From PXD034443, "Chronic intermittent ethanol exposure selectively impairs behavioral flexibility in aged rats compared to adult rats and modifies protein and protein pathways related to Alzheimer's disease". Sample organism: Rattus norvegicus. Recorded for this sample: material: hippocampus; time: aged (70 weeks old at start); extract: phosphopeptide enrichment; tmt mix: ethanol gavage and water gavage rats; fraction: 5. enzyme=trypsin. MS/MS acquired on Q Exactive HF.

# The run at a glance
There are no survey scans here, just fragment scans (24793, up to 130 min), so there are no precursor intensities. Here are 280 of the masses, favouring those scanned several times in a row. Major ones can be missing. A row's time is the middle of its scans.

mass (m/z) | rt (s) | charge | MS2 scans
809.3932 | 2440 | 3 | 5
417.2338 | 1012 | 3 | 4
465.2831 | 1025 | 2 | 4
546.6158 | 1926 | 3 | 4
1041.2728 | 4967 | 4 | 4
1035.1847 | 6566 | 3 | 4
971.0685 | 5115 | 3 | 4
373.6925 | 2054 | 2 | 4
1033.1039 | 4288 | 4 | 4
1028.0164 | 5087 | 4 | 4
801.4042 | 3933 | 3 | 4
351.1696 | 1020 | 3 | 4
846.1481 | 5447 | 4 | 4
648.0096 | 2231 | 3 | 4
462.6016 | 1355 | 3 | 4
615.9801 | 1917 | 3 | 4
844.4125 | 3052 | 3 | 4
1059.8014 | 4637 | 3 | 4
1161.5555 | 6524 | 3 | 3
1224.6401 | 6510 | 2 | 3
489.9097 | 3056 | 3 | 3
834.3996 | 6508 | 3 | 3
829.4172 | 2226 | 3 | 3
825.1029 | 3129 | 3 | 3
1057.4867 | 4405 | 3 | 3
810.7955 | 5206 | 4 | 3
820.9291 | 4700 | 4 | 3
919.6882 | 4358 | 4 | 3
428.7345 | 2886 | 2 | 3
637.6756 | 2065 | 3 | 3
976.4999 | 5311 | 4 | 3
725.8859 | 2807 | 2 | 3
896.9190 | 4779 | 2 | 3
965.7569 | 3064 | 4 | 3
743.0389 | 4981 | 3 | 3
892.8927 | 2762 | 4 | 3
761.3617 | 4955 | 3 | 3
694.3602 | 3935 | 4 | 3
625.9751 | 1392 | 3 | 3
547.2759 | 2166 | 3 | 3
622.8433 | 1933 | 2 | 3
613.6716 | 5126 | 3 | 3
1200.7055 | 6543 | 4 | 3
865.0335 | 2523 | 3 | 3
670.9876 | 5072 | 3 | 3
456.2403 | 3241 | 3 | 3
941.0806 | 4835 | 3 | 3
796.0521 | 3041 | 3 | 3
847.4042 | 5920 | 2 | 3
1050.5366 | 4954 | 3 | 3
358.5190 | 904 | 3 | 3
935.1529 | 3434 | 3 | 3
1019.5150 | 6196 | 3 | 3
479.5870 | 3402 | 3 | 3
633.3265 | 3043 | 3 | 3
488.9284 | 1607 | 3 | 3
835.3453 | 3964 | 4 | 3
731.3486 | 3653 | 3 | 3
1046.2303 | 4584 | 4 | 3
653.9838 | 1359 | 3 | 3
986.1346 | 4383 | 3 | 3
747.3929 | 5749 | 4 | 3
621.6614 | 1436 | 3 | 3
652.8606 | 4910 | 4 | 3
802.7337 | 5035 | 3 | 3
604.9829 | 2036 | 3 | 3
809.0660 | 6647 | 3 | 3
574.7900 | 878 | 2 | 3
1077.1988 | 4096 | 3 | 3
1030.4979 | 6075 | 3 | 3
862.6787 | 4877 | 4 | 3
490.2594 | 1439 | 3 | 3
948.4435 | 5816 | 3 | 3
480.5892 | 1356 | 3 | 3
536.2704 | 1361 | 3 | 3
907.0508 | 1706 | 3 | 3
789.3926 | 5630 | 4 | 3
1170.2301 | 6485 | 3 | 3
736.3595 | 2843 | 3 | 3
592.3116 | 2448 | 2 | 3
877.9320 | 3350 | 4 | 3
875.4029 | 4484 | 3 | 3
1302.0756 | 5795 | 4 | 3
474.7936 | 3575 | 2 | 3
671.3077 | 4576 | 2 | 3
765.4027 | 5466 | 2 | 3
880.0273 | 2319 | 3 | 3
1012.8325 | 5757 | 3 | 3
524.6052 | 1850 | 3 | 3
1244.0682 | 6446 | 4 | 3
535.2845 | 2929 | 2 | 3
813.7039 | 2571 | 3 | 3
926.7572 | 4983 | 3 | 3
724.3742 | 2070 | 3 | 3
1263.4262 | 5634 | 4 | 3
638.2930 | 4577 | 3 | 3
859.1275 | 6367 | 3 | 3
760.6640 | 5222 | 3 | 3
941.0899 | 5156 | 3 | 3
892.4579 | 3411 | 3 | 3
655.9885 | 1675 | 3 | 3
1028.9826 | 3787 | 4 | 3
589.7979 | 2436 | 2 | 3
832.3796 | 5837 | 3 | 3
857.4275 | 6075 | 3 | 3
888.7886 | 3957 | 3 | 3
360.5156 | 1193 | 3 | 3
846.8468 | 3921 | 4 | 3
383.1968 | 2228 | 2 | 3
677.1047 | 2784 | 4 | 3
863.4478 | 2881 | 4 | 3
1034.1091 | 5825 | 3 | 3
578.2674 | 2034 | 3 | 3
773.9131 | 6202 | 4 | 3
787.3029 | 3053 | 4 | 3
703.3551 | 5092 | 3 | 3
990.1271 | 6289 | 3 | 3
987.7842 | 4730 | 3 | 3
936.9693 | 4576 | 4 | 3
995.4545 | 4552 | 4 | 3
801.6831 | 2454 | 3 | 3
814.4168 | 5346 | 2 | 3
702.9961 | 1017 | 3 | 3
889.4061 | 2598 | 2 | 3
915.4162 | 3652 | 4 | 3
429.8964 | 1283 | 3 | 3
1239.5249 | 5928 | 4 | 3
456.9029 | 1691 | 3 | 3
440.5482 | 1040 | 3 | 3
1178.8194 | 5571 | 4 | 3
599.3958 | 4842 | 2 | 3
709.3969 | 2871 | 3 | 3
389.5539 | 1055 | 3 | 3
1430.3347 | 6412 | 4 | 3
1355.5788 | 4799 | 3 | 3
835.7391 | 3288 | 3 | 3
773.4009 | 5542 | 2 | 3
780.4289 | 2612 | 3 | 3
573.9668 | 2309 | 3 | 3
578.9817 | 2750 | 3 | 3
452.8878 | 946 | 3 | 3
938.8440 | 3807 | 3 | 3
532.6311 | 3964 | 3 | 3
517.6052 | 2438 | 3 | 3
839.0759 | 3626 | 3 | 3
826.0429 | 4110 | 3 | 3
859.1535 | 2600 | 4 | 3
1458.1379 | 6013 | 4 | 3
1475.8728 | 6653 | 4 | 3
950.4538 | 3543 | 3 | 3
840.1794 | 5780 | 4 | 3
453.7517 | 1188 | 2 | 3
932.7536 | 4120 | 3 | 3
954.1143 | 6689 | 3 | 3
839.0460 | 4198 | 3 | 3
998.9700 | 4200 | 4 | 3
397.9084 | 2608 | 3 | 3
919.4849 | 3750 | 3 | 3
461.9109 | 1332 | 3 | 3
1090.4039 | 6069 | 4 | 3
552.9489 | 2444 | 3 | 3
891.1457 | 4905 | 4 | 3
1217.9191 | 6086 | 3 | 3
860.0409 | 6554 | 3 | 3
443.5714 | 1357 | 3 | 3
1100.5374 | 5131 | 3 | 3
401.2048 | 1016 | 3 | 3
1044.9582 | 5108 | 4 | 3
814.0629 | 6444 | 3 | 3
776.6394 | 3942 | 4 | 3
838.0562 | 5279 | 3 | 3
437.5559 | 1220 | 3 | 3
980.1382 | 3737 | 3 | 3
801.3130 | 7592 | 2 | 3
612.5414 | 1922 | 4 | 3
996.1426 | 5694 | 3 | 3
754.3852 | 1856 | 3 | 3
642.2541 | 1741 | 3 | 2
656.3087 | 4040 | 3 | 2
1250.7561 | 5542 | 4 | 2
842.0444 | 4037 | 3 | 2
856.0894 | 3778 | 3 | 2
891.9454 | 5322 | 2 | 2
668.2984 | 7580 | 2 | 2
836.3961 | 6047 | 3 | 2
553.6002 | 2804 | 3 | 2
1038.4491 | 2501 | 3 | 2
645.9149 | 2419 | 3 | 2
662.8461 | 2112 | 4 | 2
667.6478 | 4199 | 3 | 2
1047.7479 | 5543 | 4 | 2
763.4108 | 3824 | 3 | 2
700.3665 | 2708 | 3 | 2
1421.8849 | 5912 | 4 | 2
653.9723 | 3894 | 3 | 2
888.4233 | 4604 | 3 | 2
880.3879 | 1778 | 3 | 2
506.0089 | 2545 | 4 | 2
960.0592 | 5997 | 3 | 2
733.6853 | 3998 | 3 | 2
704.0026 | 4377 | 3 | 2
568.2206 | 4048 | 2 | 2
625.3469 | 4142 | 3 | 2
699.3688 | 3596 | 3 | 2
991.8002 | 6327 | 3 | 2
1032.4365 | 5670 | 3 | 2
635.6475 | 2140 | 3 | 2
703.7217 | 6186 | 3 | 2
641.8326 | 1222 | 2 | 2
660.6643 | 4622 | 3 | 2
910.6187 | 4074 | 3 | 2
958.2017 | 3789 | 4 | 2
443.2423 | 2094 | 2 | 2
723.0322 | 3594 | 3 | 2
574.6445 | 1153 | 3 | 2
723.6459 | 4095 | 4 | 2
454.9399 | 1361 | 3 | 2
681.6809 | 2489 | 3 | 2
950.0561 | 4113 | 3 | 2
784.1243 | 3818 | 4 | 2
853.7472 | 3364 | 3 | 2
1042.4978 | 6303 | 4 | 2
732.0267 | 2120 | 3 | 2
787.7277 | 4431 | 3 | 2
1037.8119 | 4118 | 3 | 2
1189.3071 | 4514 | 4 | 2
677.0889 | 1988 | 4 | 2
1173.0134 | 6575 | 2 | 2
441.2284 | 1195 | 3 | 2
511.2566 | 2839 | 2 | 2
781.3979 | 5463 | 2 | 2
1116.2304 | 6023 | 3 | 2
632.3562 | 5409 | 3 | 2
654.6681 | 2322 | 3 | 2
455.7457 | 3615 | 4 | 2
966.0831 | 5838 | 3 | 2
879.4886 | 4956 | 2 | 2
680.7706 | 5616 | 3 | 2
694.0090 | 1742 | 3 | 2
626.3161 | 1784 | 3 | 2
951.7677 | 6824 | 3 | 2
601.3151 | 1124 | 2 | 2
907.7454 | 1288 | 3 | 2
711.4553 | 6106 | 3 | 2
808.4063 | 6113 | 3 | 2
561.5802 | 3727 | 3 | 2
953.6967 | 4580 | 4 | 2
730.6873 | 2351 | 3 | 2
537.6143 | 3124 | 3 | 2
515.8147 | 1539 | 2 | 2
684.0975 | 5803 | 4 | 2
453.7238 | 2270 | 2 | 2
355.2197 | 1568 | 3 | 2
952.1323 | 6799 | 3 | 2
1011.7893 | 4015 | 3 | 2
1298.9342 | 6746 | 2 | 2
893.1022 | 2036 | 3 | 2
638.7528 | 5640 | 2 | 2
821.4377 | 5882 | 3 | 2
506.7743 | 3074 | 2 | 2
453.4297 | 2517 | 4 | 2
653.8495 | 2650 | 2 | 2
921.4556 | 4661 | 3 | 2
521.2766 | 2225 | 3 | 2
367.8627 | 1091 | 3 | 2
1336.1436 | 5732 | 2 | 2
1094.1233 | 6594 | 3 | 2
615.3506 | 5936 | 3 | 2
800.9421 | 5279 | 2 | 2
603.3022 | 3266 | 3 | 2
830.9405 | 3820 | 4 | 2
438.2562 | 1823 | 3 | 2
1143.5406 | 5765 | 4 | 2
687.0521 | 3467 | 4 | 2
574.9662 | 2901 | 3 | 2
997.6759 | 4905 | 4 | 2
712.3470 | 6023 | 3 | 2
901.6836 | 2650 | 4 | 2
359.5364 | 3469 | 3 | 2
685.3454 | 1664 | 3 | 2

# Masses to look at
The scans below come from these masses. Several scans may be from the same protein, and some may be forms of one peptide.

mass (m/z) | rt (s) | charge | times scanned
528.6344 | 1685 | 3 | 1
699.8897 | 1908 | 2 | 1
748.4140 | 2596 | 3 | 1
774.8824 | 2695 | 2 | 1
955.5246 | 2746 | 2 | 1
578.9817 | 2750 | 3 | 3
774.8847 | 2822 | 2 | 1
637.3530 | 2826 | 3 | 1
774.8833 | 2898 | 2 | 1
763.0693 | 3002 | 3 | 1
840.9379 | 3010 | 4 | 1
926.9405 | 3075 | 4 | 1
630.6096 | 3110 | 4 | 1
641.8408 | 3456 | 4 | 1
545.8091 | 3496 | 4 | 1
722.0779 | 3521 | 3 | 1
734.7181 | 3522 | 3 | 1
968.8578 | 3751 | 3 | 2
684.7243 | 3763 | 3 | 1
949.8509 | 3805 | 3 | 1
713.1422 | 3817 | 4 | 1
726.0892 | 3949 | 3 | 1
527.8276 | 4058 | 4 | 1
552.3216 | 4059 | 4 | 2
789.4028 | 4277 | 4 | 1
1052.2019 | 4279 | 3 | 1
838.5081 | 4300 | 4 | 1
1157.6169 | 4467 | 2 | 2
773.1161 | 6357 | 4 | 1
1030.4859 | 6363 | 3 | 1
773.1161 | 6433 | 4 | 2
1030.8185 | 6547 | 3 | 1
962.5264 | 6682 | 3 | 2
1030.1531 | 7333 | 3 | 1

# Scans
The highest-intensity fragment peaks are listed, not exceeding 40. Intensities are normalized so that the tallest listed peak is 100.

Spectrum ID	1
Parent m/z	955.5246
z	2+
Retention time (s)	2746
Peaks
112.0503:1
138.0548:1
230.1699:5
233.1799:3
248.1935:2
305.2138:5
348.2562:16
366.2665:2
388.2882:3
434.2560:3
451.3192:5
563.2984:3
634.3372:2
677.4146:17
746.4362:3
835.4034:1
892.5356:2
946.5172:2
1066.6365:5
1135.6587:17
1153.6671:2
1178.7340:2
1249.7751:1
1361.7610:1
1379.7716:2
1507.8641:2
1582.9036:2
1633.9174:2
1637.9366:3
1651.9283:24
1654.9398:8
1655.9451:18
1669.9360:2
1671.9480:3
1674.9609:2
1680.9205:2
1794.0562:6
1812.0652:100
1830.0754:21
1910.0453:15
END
First choice: (tmtpro)-EEAK(tmtpro)S(ph)PEK(tmtpro) (very strong, 99%)
Fragment matches: 305.2138 is cleaved tag | 434.2560 is b1 | 451.3192 is y1 | 563.2984 is b2 | 634.3372 is b3 | 677.4146 is y3 | 746.4362 is y4-H3PO4 | 946.5172 is prec-H2O(2+) | 1066.6365 is b4 | 1135.6587 is b5-H3PO4 | 1178.7340 is y5-H3PO4 | 1249.7751 is y6-H3PO4 | 1361.7610 is b7-H3PO4 | 1910.0453 is prec

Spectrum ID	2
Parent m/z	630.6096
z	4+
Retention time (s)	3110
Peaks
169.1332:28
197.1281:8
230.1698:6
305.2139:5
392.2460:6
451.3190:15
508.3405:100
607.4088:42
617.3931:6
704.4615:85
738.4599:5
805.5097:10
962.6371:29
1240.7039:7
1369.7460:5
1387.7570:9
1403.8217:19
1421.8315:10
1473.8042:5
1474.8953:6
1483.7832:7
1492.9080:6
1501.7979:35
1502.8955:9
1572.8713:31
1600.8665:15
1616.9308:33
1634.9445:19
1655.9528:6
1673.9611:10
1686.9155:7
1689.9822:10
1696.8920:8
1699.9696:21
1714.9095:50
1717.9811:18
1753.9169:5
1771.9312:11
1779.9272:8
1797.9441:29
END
First choice: (tmtpro)-K(tmtpro)RS(ph)PTENVNTPVGK(tmtpro) (very strong, 98%)
Fragment matches: 169.1332 is int. PV-CO | 197.1281 is int. PV | 305.2139 is cleaved tag | 451.3190 is y1 | 508.3405 is y2 | 607.4088 is y3 | 704.4615 is y4 | 805.5097 is y5 | 962.6371 is b3-H3PO4 | 1240.7039 is b5-H2O | 1369.7460 is b6-H2O | 1387.7570 is b6 | 1403.8217 is b7-H3PO4 | 1473.8042 is a7 | 1483.7832 is b7-H2O | 1501.7979 is b7 | 1502.8955 is b8-H3PO4 | 1572.8713 is a8 | 1600.8665 is b8 | 1616.9308 is b9-H3PO4 | 1686.9155 is a9 | 1696.8920 is b9-H2O | 1714.9095 is b9 | 1717.9811 is b10-H3PO4 | 1797.9441 is b10-H2O

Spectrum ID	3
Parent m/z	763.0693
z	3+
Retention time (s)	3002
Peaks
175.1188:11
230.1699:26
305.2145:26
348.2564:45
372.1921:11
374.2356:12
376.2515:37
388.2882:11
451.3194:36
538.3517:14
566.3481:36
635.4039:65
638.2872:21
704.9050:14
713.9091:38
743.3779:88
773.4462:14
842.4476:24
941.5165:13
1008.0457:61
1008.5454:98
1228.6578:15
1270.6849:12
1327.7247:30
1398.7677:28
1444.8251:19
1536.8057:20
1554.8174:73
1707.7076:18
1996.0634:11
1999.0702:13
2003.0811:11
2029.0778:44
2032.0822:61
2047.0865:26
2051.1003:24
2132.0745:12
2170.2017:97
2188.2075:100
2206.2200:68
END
First choice: (tmtpro)-AAAERPGEAAVASS(ph)PSK(tmtpro) (moderate, 75%) or (tmtpro)-AAAERPGEAAVAS(ph)SPSK(tmtpro) (very weak, 15%)
Too few site-determining ions to place the modification firmly.
Fragment matches for the first candidate: 305.2145 is cleaved tag | 348.2564 is a1 | 376.2515 is b1 | 451.3194 is y1 | 538.3517 is y2 | 635.4039 is y3 | 1228.6578 is b10 | 1327.7247 is b11 | 1398.7677 is b12 | 1554.8174 is b14-H3PO4

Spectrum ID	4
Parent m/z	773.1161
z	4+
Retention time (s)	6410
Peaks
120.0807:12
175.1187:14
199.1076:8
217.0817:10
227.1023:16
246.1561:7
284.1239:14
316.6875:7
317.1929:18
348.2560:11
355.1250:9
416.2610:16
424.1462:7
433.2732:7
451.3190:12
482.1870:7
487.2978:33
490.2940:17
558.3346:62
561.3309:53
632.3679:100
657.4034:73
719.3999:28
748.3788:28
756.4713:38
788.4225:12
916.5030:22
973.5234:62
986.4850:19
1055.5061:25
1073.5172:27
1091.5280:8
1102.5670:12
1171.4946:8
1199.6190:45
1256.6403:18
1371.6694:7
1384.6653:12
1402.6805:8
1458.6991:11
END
First choice: (tmtpro)-GAGAASST(ph)DSLDTLSN(deam)GPEGC(cam)VVAAVAAR (strong, 90%)
Fragment matches: 175.1187 is y1 | 199.1076 is int. PE-CO | 217.0817 is int. DT | 227.1023 is int. PE | 246.1561 is y2 | 284.1239 is int. GPE | 317.1929 is y3 | 416.2610 is y4 | 433.2732 is b2 | 487.2978 is y5 | 490.2940 is b3 | 558.3346 is y6 | 561.3309 is b4 | 632.3679 is b5 | 657.4034 is y7 | 719.3999 is b6 | 756.4713 is y8 | 788.4225 is b7-H2O | 916.5030 is y9 | 973.5234 is y10 | 1091.5280 is b10-H3PO4 | 1102.5670 is y11 | 1171.4946 is b10-H2O | 1199.6190 is y12 | 1256.6403 is y13 | 1371.6694 is y14 | 1458.6991 is y15

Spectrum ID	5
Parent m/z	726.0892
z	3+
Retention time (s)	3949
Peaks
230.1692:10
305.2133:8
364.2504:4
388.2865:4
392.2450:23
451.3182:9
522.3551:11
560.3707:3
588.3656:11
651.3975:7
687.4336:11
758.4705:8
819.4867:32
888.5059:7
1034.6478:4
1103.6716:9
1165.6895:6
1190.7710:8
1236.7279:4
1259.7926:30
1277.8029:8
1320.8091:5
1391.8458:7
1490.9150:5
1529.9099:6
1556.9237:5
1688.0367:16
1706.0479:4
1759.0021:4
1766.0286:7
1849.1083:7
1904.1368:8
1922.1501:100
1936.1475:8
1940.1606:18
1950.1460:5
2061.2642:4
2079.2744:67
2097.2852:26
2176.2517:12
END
First choice: (tmtpro)-SPVVAK(tmtpro)S(ph)PAEAK(tmtpro) (very strong, 99%)
Fragment matches: 305.2133 is cleaved tag | 364.2504 is a1 | 392.2450 is b1 | 451.3182 is y1 | 522.3551 is y2 | 560.3707 is a3 | 588.3656 is b3 | 651.3975 is y3 | 687.4336 is b4 | 758.4705 is b5 | 819.4867 is y5 | 888.5059 is y6-H3PO4 | 1190.7710 is b6 | 1259.7926 is b7-H3PO4 | 1320.8091 is y7-H3PO4 | 1391.8458 is y8-H3PO4 | 1490.9150 is y9-H3PO4 | 1556.9237 is b10-H3PO4 | 2176.2517 is prec

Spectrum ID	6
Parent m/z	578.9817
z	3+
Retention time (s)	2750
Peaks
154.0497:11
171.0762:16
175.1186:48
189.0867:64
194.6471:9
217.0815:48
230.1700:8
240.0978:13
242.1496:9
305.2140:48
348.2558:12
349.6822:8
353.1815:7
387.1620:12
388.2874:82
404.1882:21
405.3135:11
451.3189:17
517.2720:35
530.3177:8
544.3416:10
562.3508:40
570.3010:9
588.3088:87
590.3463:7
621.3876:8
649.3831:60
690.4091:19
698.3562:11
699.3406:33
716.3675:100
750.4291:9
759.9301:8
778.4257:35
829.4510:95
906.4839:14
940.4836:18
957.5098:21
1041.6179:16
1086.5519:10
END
First choice: SEK(tmtpro)EQLQALNDR (very strong, 99%)
Fragment matches: 175.1186 is y1 | 189.0867 is a2 | 217.0815 is b2 | 242.1496 is int. QL | 305.2140 is cleaved tag | 349.6822 is y6-H2O(2+) | 387.1620 is y3-NH3 | 404.1882 is y3 | 517.2720 is y4 | 544.3416 is int. EK(tmtpro)-H2O | 562.3508 is int. EK(tmtpro) | 570.3010 is y5-H2O | 588.3088 is y5 | 621.3876 is a3 | 649.3831 is b3 | 690.4091 is int. K(tmtpro)EQ | 698.3562 is y6-H2O | 699.3406 is y6-NH3 | 716.3675 is y6 | 750.4291 is a4 | 759.9301 is y10(2+) | 778.4257 is b4 | 829.4510 is y7 | 906.4839 is b5 | 940.4836 is y8-NH3 | 957.5098 is y8 | 1086.5519 is y9

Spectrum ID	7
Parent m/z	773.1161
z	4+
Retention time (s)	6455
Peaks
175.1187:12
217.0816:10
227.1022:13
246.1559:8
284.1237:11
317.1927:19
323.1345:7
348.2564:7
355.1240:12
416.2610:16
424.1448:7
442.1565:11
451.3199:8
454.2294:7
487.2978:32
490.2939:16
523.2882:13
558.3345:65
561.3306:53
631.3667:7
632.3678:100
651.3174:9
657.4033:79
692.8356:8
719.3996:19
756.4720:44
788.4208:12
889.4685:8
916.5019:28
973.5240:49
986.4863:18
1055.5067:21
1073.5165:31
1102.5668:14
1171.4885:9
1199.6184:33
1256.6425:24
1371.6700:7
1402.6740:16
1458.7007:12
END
The same precursor as scan 4. A modification may sit on another residue here, which would move the fragments between the two sites. Shared peaks include scan 4's y8, y9, y10, y11, y12, y13, y14 and y15.
First choice: (tmtpro)-GAGAASS(ph)TDSLDTLSN(deam)GPEGC(cam)VVAAVAAR (strong, 90%)
Fragment matches: 175.1187 is y1 | 217.0816 is int. TD | 227.1022 is int. PE | 246.1559 is y2 | 284.1237 is int. GPE | 317.1927 is y3 | 416.2610 is y4 | 487.2978 is y5 | 490.2939 is b3 | 558.3345 is y6 | 561.3306 is b4 | 632.3678 is b5 | 657.4033 is y7 | 719.3996 is b6 | 756.4720 is y8 | 788.4208 is b7-H3PO4 | 889.4685 is b8-H3PO4 | 916.5019 is y9 | 973.5240 is y10 | 1102.5668 is y11 | 1171.4885 is b10-H2O | 1199.6184 is y12 | 1256.6425 is y13 | 1371.6700 is y14 | 1458.7007 is y15

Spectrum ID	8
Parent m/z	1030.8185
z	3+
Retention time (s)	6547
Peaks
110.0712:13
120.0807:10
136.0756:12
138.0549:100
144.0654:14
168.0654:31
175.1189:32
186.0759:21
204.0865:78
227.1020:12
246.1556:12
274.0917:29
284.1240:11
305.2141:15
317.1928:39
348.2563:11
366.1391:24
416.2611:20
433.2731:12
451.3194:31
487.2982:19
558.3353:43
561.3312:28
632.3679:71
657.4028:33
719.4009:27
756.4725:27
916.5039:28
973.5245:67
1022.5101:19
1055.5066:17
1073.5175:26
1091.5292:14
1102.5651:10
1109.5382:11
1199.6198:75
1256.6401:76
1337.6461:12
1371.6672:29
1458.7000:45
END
First choice: (tmtpro)-GAGAASSTDSLDT(ph)LSN(deam)GPEGC(cam)VVAAVAAR via the M+1 peak (strong, 90%)
Fragment matches: 175.1189 is y1 | 227.1020 is int. PE | 246.1556 is y2 | 284.1240 is int. GPE | 305.2141 is cleaved tag | 317.1928 is y3 | 416.2611 is y4 | 433.2731 is b2 | 487.2982 is y5 | 558.3353 is y6 | 561.3312 is b4 | 632.3679 is b5 | 657.4028 is y7 | 719.4009 is b6 | 756.4725 is y8 | 916.5039 is y9 | 973.5245 is y10 | 1022.5101 is b9 | 1091.5292 is b10-H2O | 1102.5651 is y11 | 1109.5382 is b10 | 1199.6198 is y12 | 1256.6401 is y13 | 1337.6461 is b12 | 1371.6672 is y14 | 1458.7000 is y15

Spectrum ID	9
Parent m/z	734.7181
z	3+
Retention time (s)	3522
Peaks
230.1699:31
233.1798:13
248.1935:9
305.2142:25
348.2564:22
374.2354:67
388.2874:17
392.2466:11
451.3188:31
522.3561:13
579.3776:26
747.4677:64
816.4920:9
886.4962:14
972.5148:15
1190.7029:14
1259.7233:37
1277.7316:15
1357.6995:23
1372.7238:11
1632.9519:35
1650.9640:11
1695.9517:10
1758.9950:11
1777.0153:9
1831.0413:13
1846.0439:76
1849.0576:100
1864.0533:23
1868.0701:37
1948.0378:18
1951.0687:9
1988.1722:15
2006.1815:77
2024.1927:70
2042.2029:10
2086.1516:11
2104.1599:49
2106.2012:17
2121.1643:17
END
First choice: (tmtpro)-SPS(ph)EAK(tmtpro)S(ph)PAGAK(tmtpro) (strong, 85%) or (tmtpro)-S(ph)PSEAK(tmtpro)S(ph)PAGAK(tmtpro) (very weak, 10%)
Too few site-determining ions to place the modification firmly.
Fragment matches for the first candidate: 305.2142 is cleaved tag | 374.2354 is y5(2+) | 392.2466 is b1 | 451.3188 is y1 | 522.3561 is y2 | 579.3776 is y3 | 747.4677 is y5 | 816.4920 is y6-H3PO4 | 1190.7029 is b6-H3PO4 | 1357.6995 is b7-H3PO4

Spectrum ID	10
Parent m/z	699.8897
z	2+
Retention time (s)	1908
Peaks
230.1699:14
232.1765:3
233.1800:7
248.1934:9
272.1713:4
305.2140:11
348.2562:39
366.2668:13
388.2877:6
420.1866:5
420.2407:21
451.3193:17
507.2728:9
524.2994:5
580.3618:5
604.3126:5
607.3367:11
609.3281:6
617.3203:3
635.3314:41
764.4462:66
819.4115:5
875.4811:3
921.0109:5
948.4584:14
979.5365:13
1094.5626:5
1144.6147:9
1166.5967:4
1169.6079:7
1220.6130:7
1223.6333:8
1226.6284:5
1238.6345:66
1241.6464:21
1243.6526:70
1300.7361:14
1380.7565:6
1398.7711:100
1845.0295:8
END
First choice: (tmtpro)-DSQPSEK(tmtpro) (very strong, 99%)
Fragment matches: 305.2140 is cleaved tag | 420.2407 is b1 | 451.3193 is y1 | 507.2728 is b2 | 580.3618 is y2 | 607.3367 is a3 | 617.3203 is b3-H2O | 635.3314 is b3 | 764.4462 is y4 | 819.4115 is b5 | 875.4811 is y5-NH3 | 948.4584 is b6 | 979.5365 is y6 | 1398.7711 is prec

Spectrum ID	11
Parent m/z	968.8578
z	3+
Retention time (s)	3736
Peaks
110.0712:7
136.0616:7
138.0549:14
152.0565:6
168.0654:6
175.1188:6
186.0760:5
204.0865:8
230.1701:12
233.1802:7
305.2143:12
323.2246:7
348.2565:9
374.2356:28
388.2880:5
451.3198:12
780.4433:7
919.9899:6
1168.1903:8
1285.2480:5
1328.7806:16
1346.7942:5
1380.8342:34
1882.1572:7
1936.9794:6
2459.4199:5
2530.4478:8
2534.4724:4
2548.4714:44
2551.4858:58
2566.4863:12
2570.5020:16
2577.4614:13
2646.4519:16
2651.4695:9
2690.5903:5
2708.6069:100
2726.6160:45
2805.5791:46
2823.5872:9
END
First choice: (tmtpro)-S(ph)PEQVK(tmtpro)S(ph)PAK(tmtpro)EEAK(tmtpro) (strong, 90%)
Fragment matches: 305.2143 is cleaved tag | 451.3198 is y1 | 780.4433 is y4 | 1168.1903 is y13-H3PO4(2+) | 1380.8342 is y7 | 1882.1572 is y9-H3PO4

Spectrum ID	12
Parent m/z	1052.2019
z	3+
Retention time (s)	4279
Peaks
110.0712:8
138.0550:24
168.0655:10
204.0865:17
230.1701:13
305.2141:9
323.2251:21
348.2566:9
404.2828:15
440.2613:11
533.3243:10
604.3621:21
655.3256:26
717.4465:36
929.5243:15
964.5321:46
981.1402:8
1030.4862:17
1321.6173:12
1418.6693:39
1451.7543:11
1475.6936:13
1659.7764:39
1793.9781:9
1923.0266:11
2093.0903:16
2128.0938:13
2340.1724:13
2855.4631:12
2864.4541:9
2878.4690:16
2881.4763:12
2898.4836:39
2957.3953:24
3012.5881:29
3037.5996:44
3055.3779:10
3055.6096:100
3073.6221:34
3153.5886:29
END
First choice: (tmtpro)-VEAIPN(deam)S(ph)K(tmtpro)SEEETSPLVTHQNR (strong, 90%)
Fragment matches: 110.0712 is immonium H | 305.2141 is cleaved tag | 404.2828 is b1 | 533.3243 is b2 | 604.3621 is b3 | 655.3256 is y5 | 717.4465 is b4 | 929.5243 is b6 | 964.5321 is y8 | 2093.0903 is b14-H3PO4 | 2128.0938 is y16-H3PO4 | 2340.1724 is y18-H3PO4

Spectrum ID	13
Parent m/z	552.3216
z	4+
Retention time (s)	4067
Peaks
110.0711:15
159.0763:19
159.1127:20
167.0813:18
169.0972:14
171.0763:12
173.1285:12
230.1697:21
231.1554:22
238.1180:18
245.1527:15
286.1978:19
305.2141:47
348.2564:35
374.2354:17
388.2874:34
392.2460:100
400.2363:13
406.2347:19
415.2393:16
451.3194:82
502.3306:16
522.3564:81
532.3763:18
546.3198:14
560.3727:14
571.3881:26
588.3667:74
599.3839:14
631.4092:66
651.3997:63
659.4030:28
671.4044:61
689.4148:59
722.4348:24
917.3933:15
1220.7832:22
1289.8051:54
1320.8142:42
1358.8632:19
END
First choice: (tmtpro)-SPVTVK(tmtpro)S(ph)PAEAK(tmtpro) (very strong, 99%)
Fragment matches: 169.0972 is int. PA | 305.2141 is cleaved tag | 392.2460 is b1 | 451.3194 is y1 | 522.3564 is y2 | 532.3763 is int. VK(tmtpro) | 560.3727 is a3 | 588.3667 is b3 | 651.3997 is y3 | 671.4044 is b4-H2O | 689.4148 is b4 | 722.4348 is y4 | 1220.7832 is b6 | 1289.8051 is b7-H3PO4 | 1320.8142 is y7-H3PO4

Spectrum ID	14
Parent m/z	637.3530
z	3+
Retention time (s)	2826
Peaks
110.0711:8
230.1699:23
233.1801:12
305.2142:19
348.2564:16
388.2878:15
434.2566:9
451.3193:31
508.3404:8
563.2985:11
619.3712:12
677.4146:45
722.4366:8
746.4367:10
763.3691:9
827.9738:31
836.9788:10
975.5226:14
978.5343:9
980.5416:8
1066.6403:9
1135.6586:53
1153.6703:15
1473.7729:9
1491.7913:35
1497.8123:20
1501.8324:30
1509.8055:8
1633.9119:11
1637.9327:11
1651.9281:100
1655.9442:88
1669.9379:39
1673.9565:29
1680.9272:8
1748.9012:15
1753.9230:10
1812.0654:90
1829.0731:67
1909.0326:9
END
Same neutral mass as scan 1, at another charge. Recurring here: that scan's b1, b2, b4, y1 and y3.
First choice: (tmtpro)-EEAK(tmtpro)S(ph)PEK(tmtpro) (very strong, 99%)
Fragment matches: 305.2142 is cleaved tag | 434.2566 is b1 | 451.3193 is y1 | 563.2985 is b2 | 677.4146 is y3 | 746.4367 is y4-H3PO4 | 1066.6403 is b4 | 1135.6586 is b5-H3PO4

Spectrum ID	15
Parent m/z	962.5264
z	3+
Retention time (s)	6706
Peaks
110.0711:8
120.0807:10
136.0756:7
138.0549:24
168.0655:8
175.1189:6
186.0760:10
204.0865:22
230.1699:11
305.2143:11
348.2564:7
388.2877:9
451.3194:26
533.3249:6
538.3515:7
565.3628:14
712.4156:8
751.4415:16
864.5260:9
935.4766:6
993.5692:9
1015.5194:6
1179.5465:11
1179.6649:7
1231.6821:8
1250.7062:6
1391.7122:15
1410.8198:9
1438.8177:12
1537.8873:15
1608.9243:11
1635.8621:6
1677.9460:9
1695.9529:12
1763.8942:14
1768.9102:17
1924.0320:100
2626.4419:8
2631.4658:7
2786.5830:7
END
First choice: (tmtpro)-S(ph)LK(tmtpro)EENFVASVELWNK(tmtpro) (very strong, 99%)
Fragment matches: 120.0807 is immonium F | 305.2143 is cleaved tag | 451.3194 is y1 | 565.3628 is y2 | 751.4415 is y3 | 864.5260 is y4 | 993.5692 is y5 | 1179.6649 is y7 | 1250.7062 is y8 | 1438.8177 is b7-H3PO4 | 1537.8873 is b8-H3PO4 | 1608.9243 is b9-H3PO4 | 1635.8621 is b8 | 1695.9529 is b10-H3PO4

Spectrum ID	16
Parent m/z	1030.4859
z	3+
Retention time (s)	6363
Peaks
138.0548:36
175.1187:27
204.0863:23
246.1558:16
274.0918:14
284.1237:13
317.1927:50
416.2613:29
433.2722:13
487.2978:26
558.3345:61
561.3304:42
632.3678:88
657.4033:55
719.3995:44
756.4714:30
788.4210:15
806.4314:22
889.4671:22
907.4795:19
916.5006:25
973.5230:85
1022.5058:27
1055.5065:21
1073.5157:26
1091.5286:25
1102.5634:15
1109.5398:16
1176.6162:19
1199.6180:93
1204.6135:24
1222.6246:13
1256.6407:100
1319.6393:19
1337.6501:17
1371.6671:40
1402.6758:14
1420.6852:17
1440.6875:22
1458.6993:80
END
The same neutral mass as scan 4, in a different charge state. A modification may sit on another residue here, which would move the fragments between the two sites. Recurring here: scan 4's y7, y8, y9, y10, y11, y12, y13 and y14.
First choice: (tmtpro)-GAGAASSTDSLDTLS(ph)N(deam)GPEGC(cam)VVAAVAAR (strong, 90%)
Fragment matches: 175.1187 is y1 | 246.1558 is y2 | 284.1237 is int. GPE | 317.1927 is y3 | 416.2613 is y4 | 433.2722 is b2 | 487.2978 is y5 | 558.3345 is y6 | 561.3304 is b4 | 632.3678 is b5 | 657.4033 is y7 | 719.3995 is b6 | 756.4714 is y8 | 788.4210 is b7-H2O | 806.4314 is b7 | 889.4671 is b8-H2O | 907.4795 is b8 | 916.5006 is y9 | 973.5230 is y10 | 1022.5058 is b9 | 1091.5286 is b10-H2O | 1102.5634 is y11 | 1109.5398 is b10 | 1199.6180 is y12 | 1204.6135 is b11-H2O | 1222.6246 is b11 | 1256.6407 is y13 | 1319.6393 is b12-H2O | 1337.6501 is b12 | 1371.6671 is y14 | 1420.6852 is b13-H2O | 1440.6875 is y15-H3PO4

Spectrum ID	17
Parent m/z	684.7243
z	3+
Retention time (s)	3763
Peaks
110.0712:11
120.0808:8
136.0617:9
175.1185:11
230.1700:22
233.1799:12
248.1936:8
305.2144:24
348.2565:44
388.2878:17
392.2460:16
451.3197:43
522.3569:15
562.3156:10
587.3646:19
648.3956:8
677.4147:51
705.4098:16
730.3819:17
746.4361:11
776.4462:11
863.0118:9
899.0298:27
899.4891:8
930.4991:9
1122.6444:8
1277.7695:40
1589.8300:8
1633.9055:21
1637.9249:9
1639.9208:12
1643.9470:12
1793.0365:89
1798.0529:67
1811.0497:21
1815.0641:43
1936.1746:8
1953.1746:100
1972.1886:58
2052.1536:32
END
First choice: (tmtpro)-SLAEAK(tmtpro)S(ph)PEK(tmtpro) (very strong, 99%)
Fragment matches: 305.2144 is cleaved tag | 392.2460 is b1 | 451.3197 is y1 | 677.4147 is y3 | 705.4098 is b4 | 730.3819 is y7-NH3(2+) | 746.4361 is y4-H3PO4 | 776.4462 is b5 | 1277.7695 is b7-H3PO4 | 2052.1536 is prec

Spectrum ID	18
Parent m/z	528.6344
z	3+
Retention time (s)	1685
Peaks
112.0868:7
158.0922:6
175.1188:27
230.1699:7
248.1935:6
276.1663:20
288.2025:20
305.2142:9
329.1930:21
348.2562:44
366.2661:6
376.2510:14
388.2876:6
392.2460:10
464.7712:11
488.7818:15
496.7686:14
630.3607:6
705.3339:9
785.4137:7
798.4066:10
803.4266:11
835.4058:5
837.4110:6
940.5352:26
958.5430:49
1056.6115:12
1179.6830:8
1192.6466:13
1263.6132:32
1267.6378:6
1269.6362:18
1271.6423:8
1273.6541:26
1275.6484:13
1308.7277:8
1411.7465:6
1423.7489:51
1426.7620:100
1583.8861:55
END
First choice: (tmtpro)-SPEK(tmtpro)EETR (strong, 90%)
Fragment matches: 112.0868 is immonium R-NH3 | 158.0922 is y1-NH3 | 175.1188 is y1 | 276.1663 is y2 | 305.2142 is cleaved tag | 392.2460 is b1 | 1179.6830 is b5 | 1192.6466 is y7 | 1308.7277 is b6 | 1583.8861 is prec

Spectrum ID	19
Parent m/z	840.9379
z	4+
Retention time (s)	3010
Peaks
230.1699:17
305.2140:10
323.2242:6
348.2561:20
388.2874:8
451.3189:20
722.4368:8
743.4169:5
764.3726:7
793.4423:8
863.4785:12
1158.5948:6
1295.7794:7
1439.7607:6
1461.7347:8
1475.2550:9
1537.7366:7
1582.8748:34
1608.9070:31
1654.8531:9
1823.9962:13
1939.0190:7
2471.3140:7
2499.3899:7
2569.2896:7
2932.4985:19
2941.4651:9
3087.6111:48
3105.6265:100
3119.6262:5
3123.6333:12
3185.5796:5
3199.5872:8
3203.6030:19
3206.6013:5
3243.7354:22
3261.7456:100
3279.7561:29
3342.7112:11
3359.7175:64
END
First choice: (tmtpro)-SSS(ph)TDQK(tmtpro)DSQPSEK(tmtpro)APEDK(tmtpro) (very weak, 25%) or (tmtpro)-S(ph)SSTDQK(tmtpro)DSQPSEK(tmtpro)APEDK(tmtpro) (very weak, 25%) or (tmtpro)-SS(ph)STDQK(tmtpro)DSQPSEK(tmtpro)APEDK(tmtpro) (very weak, 25%) or (tmtpro)-SSST(ph)DQK(tmtpro)DSQPSEK(tmtpro)APEDK(tmtpro) (very weak, 10%)
Too few site-determining ions to place the modification firmly.
Fragment matches for the first candidate: 305.2140 is cleaved tag | 451.3189 is y1 | 764.3726 is b5-H3PO4 | 863.4785 is y5 | 1295.7794 is y6 | 1439.7607 is b8-H3PO4 | 1537.7366 is b8 | 1608.9070 is y9 | 1654.8531 is b10-H3PO4 | 1823.9962 is y11 | 1939.0190 is y12 | 2471.3140 is b15-H3PO4 | 2499.3899 is y14 | 2569.2896 is b15

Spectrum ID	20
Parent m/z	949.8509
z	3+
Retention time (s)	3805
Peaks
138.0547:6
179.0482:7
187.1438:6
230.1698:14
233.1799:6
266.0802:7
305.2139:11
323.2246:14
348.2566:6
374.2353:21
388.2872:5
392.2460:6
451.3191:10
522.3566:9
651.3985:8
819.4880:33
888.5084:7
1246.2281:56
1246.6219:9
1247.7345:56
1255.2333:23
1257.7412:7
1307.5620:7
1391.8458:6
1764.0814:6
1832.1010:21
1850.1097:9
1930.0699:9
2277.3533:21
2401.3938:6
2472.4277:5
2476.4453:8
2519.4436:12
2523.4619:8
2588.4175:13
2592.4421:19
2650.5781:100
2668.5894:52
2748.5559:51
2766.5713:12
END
First choice: (tmtpro)-S(ph)PVK(tmtpro)EEAK(tmtpro)S(ph)PAEAK(tmtpro) (strong, 90%)
Fragment matches: 305.2139 is cleaved tag | 451.3191 is y1 | 522.3566 is y2 | 651.3985 is y3 | 819.4880 is y5 | 888.5084 is y6-H3PO4 | 1391.8458 is y8-H3PO4 | 1764.0814 is b8-H3PO4

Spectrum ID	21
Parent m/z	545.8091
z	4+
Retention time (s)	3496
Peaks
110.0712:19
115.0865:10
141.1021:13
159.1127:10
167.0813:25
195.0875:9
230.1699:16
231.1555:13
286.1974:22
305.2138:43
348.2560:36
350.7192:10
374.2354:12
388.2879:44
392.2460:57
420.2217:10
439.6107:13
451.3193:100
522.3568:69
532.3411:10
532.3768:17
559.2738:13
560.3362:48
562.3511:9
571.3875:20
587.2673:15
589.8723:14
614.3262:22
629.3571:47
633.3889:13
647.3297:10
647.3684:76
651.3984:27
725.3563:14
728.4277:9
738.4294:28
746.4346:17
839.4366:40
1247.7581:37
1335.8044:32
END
First choice: (tmtpro)-SPASVK(tmtpro)S(ph)PSEAK(tmtpro) (very strong, 98%)
Fragment matches: 305.2138 is cleaved tag | 392.2460 is b1 | 451.3193 is y1 | 522.3568 is y2 | 532.3411 is a3 | 532.3768 is int. VK(tmtpro) | 560.3362 is b3 | 589.8723 is b6(2+) | 629.3571 is b4-H2O | 633.3889 is y3-H2O | 647.3684 is b4 | 651.3984 is y3 | 728.4277 is b5-H2O | 738.4294 is y4 | 746.4346 is b5 | 1247.7581 is b7-H3PO4

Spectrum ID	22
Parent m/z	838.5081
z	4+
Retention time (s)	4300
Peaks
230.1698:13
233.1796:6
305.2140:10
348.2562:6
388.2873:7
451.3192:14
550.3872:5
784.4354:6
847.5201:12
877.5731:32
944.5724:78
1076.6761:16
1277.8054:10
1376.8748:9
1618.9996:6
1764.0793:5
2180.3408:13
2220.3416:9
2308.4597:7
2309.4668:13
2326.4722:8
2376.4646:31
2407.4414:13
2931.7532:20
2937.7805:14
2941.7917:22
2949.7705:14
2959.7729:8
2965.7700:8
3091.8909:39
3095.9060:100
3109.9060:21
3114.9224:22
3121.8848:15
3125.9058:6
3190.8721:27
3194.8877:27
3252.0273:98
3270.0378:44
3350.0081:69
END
First choice: (tmtpro)-AK(tmtpro)S(ph)PVK(tmtpro)EEIK(tmtpro)PPAEVK(tmtpro) (very strong, 99%)
Fragment matches: 305.2140 is cleaved tag | 348.2562 is a1 | 451.3192 is y1 | 550.3872 is y2 | 847.5201 is y5 | 877.5731 is b3-H3PO4 | 944.5724 is y6 | 1376.8748 is y7 | 1618.9996 is y9 | 1764.0793 is b8-H3PO4 | 2180.3408 is y11 | 2309.4668 is b10-H3PO4 | 2376.4646 is y13 | 2407.4414 is b10

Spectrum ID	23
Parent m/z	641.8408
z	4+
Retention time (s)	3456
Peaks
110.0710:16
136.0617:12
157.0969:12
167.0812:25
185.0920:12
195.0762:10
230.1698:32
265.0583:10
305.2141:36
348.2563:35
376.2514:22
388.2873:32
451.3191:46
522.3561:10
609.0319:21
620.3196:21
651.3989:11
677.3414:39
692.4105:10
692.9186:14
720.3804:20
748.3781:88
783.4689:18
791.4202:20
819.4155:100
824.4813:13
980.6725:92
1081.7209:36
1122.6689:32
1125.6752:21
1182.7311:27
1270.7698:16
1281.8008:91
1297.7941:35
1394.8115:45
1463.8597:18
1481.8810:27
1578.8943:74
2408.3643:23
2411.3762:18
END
First choice: (tmtpro)-AEDGAAPS(ph)PSSETPK(tmtpro)K(tmtpro) (very strong, 98%)
Fragment matches: 157.0969 is int. PS-CO | 167.0812 is int. PS-H2O | 185.0920 is int. PS | 265.0583 is int. PS(ph) | 305.2141 is cleaved tag | 348.2563 is a1 | 376.2514 is b1 | 451.3191 is y1 | 620.3196 is b3 | 677.3414 is b4 | 692.9186 is y7(2+) | 720.3804 is a5 | 748.3781 is b5 | 791.4202 is a6 | 819.4155 is b6 | 824.4813 is y10-H3PO4(2+) | 980.6725 is y3 | 1081.7209 is y4 | 1297.7941 is y6 | 1463.8597 is y8-H2O | 1481.8810 is y8

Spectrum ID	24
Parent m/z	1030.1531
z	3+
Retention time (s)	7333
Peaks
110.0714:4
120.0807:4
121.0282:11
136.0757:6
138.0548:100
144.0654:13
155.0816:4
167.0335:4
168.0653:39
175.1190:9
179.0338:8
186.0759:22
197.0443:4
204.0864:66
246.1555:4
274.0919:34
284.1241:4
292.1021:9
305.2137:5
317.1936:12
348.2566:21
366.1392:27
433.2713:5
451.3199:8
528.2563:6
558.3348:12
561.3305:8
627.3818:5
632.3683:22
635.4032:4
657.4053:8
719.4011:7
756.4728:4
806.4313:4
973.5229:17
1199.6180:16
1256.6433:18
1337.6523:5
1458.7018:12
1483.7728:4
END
First choice: (tmtpro)-GAGAASSTDSLDTLS(ph)NGPEGC(cam)VVAAVAAR (weak, 50%) or (tmtpro)-GAGAASSTDSLDT(ph)LSNGPEGC(cam)VVAAVAAR (very weak, 30%) or (tmtpro)-GAGAASST(ph)DSLDTLSNGPEGC(cam)VVAAVAAR (very weak, 10%) or (tmtpro)-GAGAASSTDS(ph)LDTLSNGPEGC(cam)VVAAVAAR (very weak, 5%)
Too few site-determining ions to place the modification firmly.
Fragment matches for the first candidate: 175.1190 is y1 | 246.1555 is y2 | 284.1241 is int. GPE | 305.2137 is cleaved tag | 317.1936 is y3 | 433.2713 is b2 | 558.3348 is y6 | 561.3305 is b4 | 632.3683 is b5 | 657.4053 is y7 | 719.4011 is b6 | 756.4728 is y8 | 806.4313 is b7 | 973.5229 is y10 | 1199.6180 is y12 | 1256.6433 is y13 | 1337.6523 is b12

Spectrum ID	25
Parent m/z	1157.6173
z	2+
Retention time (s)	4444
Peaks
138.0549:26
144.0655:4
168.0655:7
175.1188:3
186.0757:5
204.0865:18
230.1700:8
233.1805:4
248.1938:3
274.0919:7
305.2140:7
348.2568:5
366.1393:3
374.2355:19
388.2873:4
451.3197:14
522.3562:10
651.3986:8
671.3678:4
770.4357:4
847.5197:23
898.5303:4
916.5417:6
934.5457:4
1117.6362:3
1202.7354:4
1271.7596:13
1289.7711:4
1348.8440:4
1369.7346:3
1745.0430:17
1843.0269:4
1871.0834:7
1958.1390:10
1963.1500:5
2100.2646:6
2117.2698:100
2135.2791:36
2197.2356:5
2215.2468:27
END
First choice: (tmtpro)-S(ph)PAEVK(tmtpro)S(ph)PVEAK(tmtpro) (very strong, 99%)
Fragment matches: 305.2140 is cleaved tag | 451.3197 is y1 | 522.3562 is y2 | 651.3986 is y3 | 671.3678 is b4-H3PO4 | 770.4357 is b5-H3PO4 | 847.5197 is y5 | 916.5417 is y6-H3PO4 | 1202.7354 is b6-H3PO4 | 1348.8440 is y7-H3PO4 | 1369.7346 is b7-H3PO4 | 1745.0430 is y11-H3PO4 | 1843.0269 is y11

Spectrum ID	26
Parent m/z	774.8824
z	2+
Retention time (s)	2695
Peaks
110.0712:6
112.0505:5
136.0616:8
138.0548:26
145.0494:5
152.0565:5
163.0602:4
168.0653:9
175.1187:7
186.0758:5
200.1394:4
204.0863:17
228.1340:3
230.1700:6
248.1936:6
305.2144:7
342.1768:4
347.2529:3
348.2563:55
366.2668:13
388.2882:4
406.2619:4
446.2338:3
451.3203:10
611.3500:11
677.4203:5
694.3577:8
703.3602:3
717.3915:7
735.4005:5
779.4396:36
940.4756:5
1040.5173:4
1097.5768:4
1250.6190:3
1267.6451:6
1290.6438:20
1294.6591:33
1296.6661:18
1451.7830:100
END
First choice: (tmtpro)-TSVS(ph)SVSASPSR (very weak, 30%) or (tmtpro)-TSVSS(ph)VSASPSR (very weak, 25%) or (tmtpro)-TS(ph)VSSVSASPSR (very weak, 20%) or (tmtpro)-TSVSSVS(ph)ASPSR (very weak, 10%)
Too few site-determining ions to place the modification firmly.
Fragment matches for the first candidate: 175.1187 is y1 | 305.2144 is cleaved tag | 342.1768 is y3-NH3 | 406.2619 is b1 | 446.2338 is y4 | 703.3602 is y7

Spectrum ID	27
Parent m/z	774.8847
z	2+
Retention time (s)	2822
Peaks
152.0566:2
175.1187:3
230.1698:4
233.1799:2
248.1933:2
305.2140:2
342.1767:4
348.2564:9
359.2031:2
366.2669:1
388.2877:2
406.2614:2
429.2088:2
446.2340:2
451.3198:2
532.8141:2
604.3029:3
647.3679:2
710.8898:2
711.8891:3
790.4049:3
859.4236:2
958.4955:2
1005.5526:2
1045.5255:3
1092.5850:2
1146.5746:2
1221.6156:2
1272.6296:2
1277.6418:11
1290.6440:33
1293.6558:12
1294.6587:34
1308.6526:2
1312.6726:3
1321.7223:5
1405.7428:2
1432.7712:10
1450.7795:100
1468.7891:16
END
First choice: (tmtpro)-TSVS(ph)SVSASPSR (moderate, 80%) or (tmtpro)-TS(ph)VSSVSASPSR (very weak, 5%)
Too few site-determining ions to place the modification firmly.
Fragment matches for the first candidate: 175.1187 is y1 | 305.2140 is cleaved tag | 342.1767 is y3-NH3 | 359.2031 is y3 | 406.2614 is b1 | 429.2088 is y4-NH3 | 446.2340 is y4 | 604.3029 is y6 | 790.4049 is y8 | 859.4236 is y9-H3PO4 | 958.4955 is y10-H3PO4 | 1005.5526 is b8-H3PO4 | 1045.5255 is y11-H3PO4 | 1092.5850 is b9-H3PO4

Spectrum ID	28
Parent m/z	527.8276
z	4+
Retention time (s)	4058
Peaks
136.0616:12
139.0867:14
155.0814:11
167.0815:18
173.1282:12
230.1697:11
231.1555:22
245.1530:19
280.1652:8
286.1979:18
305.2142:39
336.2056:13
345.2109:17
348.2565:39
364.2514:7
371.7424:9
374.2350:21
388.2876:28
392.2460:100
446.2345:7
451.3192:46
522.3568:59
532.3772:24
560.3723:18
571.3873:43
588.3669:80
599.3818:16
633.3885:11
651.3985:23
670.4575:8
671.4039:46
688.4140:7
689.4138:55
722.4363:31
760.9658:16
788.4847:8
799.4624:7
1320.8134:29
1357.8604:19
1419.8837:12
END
Relative to scan 13, this peptide measures about 97.98 Da lighter. Shared peaks include scan 13's b1, b3, b4, y1, y2, y3 and y4.
First choice: (tmtpro)-SPVTVK(tmtpro)S(-h2o)PAEAK(tmtpro) (strong, 85%)
Fragment matches: 139.0867 is int. S(-h2o)P-CO | 167.0815 is int. S(-h2o)P | 305.2142 is cleaved tag | 364.2514 is a1 | 392.2460 is b1 | 451.3192 is y1 | 522.3568 is y2 | 532.3772 is int. VK(tmtpro) | 560.3723 is a3 | 588.3669 is b3 | 599.3818 is int. K(tmtpro)S(-h2o)P | 633.3885 is y3-H2O | 651.3985 is y3 | 671.4039 is b4-H2O | 689.4138 is b4 | 722.4363 is y4 | 760.9658 is y9(2+) | 788.4847 is b5 | 1320.8134 is y7 | 1419.8837 is y8

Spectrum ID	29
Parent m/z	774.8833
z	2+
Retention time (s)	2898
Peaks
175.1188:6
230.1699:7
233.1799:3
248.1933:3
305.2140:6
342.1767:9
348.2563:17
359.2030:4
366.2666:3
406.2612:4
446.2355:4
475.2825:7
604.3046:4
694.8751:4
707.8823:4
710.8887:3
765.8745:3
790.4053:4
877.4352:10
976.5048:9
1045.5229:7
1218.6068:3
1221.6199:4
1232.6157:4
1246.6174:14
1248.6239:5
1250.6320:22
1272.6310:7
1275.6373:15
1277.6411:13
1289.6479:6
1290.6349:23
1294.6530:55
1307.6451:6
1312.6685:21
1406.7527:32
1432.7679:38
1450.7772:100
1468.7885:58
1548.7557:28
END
First choice: (tmtpro)-TS(ph)VSSVSASPSR (strong, 90%)
Fragment matches: 175.1188 is y1 | 305.2140 is cleaved tag | 342.1767 is y3-NH3 | 359.2030 is y3 | 406.2612 is b1 | 446.2355 is y4 | 475.2825 is b2-H3PO4 | 604.3046 is y6 | 765.8745 is prec-H2O(2+) | 790.4053 is y8 | 877.4352 is y9 | 976.5048 is y10 | 1045.5229 is y11-H3PO4 | 1548.7557 is prec

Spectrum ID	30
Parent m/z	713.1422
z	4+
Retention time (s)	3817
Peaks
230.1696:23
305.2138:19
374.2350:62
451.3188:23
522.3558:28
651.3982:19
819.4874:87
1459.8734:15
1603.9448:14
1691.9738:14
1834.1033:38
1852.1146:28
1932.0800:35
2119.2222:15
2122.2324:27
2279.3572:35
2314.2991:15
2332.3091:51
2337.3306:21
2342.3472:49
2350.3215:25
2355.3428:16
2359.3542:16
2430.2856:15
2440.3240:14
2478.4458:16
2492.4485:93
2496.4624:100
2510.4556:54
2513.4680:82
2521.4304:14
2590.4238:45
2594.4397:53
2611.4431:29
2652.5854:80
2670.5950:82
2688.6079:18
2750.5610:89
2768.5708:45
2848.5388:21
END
First choice: (tmtpro)-S(ph)PVK(tmtpro)EEAK(tmtpro)S(ph)PAEAK(tmtpro) via the M+2 peak (moderate, 80%)
Fragment matches: 305.2138 is cleaved tag | 451.3188 is y1 | 522.3558 is y2 | 651.3982 is y3 | 819.4874 is y5 | 2359.3542 is y13-NH3

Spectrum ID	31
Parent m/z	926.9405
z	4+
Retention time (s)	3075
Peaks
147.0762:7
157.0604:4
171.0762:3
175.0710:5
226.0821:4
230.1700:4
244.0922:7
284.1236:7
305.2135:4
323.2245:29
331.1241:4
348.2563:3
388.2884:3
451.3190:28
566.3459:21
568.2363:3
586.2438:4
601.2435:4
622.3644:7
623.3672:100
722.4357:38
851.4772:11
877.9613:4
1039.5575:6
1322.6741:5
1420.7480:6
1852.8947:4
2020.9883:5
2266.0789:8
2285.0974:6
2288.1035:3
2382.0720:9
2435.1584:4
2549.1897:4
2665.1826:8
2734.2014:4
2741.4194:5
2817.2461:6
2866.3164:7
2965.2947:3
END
First choice: none found

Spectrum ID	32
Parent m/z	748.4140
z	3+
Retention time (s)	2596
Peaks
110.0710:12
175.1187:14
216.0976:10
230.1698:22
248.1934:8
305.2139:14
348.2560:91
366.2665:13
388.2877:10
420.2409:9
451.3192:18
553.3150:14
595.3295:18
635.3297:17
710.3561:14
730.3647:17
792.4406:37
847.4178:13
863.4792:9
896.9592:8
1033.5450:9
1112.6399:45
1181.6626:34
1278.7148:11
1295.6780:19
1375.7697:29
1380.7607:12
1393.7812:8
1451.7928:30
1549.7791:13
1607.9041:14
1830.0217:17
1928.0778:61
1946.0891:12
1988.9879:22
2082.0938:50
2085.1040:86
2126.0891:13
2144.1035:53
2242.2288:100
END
Relative to scan 10, the neutral mass is about 844.46 Da heavier. Recurring here: that scan's b1, b3 and y1.
First choice: (tmtpro)-DSQPSEK(tmtpro)APEDK(tmtpro) (strong, 90%)
Fragment matches: 305.2139 is cleaved tag | 420.2409 is b1 | 451.3192 is y1 | 635.3297 is b3 | 792.4406 is y4 | 863.4792 is y5 | 896.9592 is b11(2+) | 1380.7607 is b7 | 1451.7928 is b8

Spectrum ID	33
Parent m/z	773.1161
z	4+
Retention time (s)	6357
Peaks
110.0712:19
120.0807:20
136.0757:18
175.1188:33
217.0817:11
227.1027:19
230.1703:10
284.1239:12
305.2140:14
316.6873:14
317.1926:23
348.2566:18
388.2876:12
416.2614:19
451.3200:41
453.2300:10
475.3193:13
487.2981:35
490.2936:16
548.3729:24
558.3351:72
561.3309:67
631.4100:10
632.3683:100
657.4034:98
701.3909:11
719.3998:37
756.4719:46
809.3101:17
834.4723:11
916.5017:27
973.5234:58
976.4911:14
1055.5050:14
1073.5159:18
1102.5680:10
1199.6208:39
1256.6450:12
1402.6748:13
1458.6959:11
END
Same precursor as scan 4. A modification may sit on another residue here, which would move the fragments between the two sites. Shared peaks include scan 4's y7, y8, y9, y10, y11, y12, y13 and y15.
First choice: (tmtpro)-GAGAASSTDSLDT(ph)LSN(deam)GPEGC(cam)VVAAVAAR (moderate, 75%) or (tmtpro)-GAGAASS(ph)TDSLDTLSNGPEGC(cam)VVAAVAAR via the M+1 peak (very weak, 5%)
Fragment matches for the first candidate: 175.1188 is y1 | 217.0817 is int. TD | 227.1027 is int. PE | 284.1239 is int. GPE | 305.2140 is cleaved tag | 317.1926 is y3 | 416.2614 is y4 | 487.2981 is y5 | 490.2936 is b3 | 558.3351 is y6 | 561.3309 is b4 | 632.3683 is b5 | 657.4034 is y7 | 701.3909 is b6-H2O | 719.3998 is b6 | 756.4719 is y8 | 916.5017 is y9 | 973.5234 is y10 | 1102.5680 is y11 | 1199.6208 is y12 | 1256.6450 is y13 | 1458.6959 is y15

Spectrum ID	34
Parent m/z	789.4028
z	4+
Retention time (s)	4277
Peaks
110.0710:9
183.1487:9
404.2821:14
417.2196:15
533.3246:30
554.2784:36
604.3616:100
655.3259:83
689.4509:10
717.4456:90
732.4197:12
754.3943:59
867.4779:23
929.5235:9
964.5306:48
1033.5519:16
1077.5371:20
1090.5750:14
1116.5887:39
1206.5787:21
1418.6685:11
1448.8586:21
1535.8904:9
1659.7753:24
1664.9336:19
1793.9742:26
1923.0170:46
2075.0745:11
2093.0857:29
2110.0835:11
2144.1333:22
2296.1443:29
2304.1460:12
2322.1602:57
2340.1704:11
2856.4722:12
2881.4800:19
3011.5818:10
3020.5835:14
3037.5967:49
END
Same neutral mass as scan 12, in a different charge state and at about the same time. A modification may sit on another residue here, which would move the fragments between the two sites. Recurring here: scan 12's b1, b2, b3, b4, b6, y5 and y8.
First choice: (tmtpro)-VEAIPN(deam)SK(tmtpro)SEEETS(ph)PLVTHQNR (strong, 90%)
Fragment matches: 110.0710 is immonium H | 404.2821 is b1 | 417.2196 is y3 | 533.3246 is b2 | 554.2784 is y4 | 604.3616 is b3 | 655.3259 is y5 | 689.4509 is a4 | 717.4456 is b4 | 732.4197 is int. PN(deam)SK(tmtpro) | 754.3943 is y6 | 867.4779 is y7 | 929.5235 is b6 | 964.5306 is y8 | 1033.5519 is y9-H3PO4 | 1448.8586 is b8 | 1535.8904 is b9 | 1664.9336 is b10 | 1793.9742 is b11 | 1923.0170 is b12 | 2093.0857 is b14-H3PO4 | 2340.1704 is y18-H3PO4

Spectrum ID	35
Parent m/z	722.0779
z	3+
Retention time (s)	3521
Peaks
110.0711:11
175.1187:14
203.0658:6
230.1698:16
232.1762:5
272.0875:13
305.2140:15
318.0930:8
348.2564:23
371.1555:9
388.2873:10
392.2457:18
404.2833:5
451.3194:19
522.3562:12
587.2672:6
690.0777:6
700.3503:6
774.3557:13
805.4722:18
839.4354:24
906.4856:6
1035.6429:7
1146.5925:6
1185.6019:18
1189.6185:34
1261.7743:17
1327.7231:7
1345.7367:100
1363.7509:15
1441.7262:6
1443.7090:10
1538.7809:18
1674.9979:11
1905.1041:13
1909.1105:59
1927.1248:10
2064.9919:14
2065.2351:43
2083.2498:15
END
First choice: (tmtpro)-SPATVK(tmtpro)S(ph)PGEAK(tmtpro) (moderate, 65%) or (tmtpro)-SPAT(ph)VK(tmtpro)SPGEAK(tmtpro) (very weak, 20%)
Too few site-determining ions to place the modification firmly.
Fragment matches for the first candidate: 305.2140 is cleaved tag | 392.2457 is b1 | 451.3194 is y1 | 522.3562 is y2 | 805.4722 is y5 | 1261.7743 is b7-H3PO4 | 1674.9979 is y11-H3PO4

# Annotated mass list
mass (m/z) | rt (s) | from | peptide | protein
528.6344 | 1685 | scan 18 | (tmtpro)-SPEK(tmtpro)EETR | Nefh
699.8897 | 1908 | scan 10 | (tmtpro)-DSQPSEK(tmtpro) | Nefh
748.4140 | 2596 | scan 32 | (tmtpro)-DSQPSEK(tmtpro)APEDK(tmtpro) | Nefh
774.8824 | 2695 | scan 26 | (tmtpro)-TSVS(ph)SVSASPSR (site uncertain) | Nefh
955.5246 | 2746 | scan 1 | (tmtpro)-EEAK(tmtpro)S(ph)PEK(tmtpro) | Nefh
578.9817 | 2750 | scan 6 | SEK(tmtpro)EQLQALNDR | Nefh
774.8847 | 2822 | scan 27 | (tmtpro)-TSVS(ph)SVSASPSR (site uncertain) | Nefh
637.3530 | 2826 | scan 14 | (tmtpro)-EEAK(tmtpro)S(ph)PEK(tmtpro) | Nefh
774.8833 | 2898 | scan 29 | (tmtpro)-TS(ph)VSSVSASPSR | Nefh
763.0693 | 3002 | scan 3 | (tmtpro)-AAAERPGEAAVASS(ph)PSK(tmtpro) (site uncertain) | Marcks
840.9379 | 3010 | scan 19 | (tmtpro)-SSS(ph)TDQK(tmtpro)DSQPSEK(tmtpro)APEDK(tmtpro) (site uncertain) | Nefh
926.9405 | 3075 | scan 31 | unlabelled | -
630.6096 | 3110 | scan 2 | (tmtpro)-K(tmtpro)RS(ph)PTENVNTPVGK(tmtpro) | Madd
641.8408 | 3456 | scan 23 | (tmtpro)-AEDGAAPS(ph)PSSETPK(tmtpro)K(tmtpro) | Marcks
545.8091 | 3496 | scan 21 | (tmtpro)-SPASVK(tmtpro)S(ph)PSEAK(tmtpro) | Nefh
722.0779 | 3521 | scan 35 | (tmtpro)-SPATVK(tmtpro)S(ph)PGEAK(tmtpro) (site uncertain) | Nefh
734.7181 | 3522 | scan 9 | (tmtpro)-SPS(ph)EAK(tmtpro)S(ph)PAGAK(tmtpro) (site uncertain) | Nefh
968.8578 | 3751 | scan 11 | (tmtpro)-S(ph)PEQVK(tmtpro)S(ph)PAK(tmtpro)EEAK(tmtpro) | Nefh
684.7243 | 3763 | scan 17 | (tmtpro)-SLAEAK(tmtpro)S(ph)PEK(tmtpro) | Nefh
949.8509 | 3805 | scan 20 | (tmtpro)-S(ph)PVK(tmtpro)EEAK(tmtpro)S(ph)PAEAK(tmtpro) | Nefh
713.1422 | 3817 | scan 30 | (tmtpro)-S(ph)PVK(tmtpro)EEAK(tmtpro)S(ph)PAEAK(tmtpro) via the M+2 peak (uncertain) | Nefh, if the peptide is right
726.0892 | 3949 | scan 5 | (tmtpro)-SPVVAK(tmtpro)S(ph)PAEAK(tmtpro) | Nefh
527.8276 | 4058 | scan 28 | (tmtpro)-SPVTVK(tmtpro)S(-h2o)PAEAK(tmtpro) | Nefh
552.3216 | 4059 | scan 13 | (tmtpro)-SPVTVK(tmtpro)S(ph)PAEAK(tmtpro) | Nefh
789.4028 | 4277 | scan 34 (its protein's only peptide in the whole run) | (tmtpro)-VEAIPN(deam)SK(tmtpro)SEEETS(ph)PLVTHQNR | Slc1a4 (rests on one peptide)
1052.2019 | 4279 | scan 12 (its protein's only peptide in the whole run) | (tmtpro)-VEAIPN(deam)S(ph)K(tmtpro)SEEETSPLVTHQNR | Slc1a4 (rests on one peptide)
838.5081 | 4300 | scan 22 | (tmtpro)-AK(tmtpro)S(ph)PVK(tmtpro)EEIK(tmtpro)PPAEVK(tmtpro) | Nefh
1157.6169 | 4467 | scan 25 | (tmtpro)-S(ph)PAEVK(tmtpro)S(ph)PVEAK(tmtpro) | Nefh
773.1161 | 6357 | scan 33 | (tmtpro)-GAGAASSTDSLDT(ph)LSN(deam)GPEGC(cam)VVAAVAAR (uncertain) | a variant or close relative of Nefh, if the peptide is right
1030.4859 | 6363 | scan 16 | (tmtpro)-GAGAASSTDSLDTLS(ph)N(deam)GPEGC(cam)VVAAVAAR | a variant or close relative of Nefh
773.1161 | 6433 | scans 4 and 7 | (tmtpro)-GAGAASS(ph)TDSLDTLSN(deam)GPEGC(cam)VVAAVAAR | a variant or close relative of Nefh
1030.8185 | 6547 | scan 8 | (tmtpro)-GAGAASSTDSLDT(ph)LSN(deam)GPEGC(cam)VVAAVAAR via the M+1 peak | a variant or close relative of Nefh
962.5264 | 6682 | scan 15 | (tmtpro)-S(ph)LK(tmtpro)EENFVASVELWNK(tmtpro) | a variant or close relative of Madd
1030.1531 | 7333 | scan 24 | (tmtpro)-GAGAASSTDSLDTLS(ph)NGPEGC(cam)VVAAVAAR (site uncertain) | a variant or close relative of Nefh

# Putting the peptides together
- Scans 1, 4, 5, 6, 7, 8, 9, 10, 11, 13, 14, 16, 17, 18, 19, 20, 21, 22, 24, 25, 26, 27, 28, 29, 32 and 35: 18 peptides of Neurofilament heavy polypeptide (Nefh, P16884) or of its close relatives. Scans 30 and 33 may belong here too.
- Scans 2 and 15: 2 peptides of MAP kinase-activating death domain protein (Madd, O08873) or of its close relatives.
- Scans 3 and 23: 2 peptides of Myristoylated alanine-rich C-kinase substrate (Marcks, P30009). These scans cover residues 14-30 and 131-146 of its 309 residues.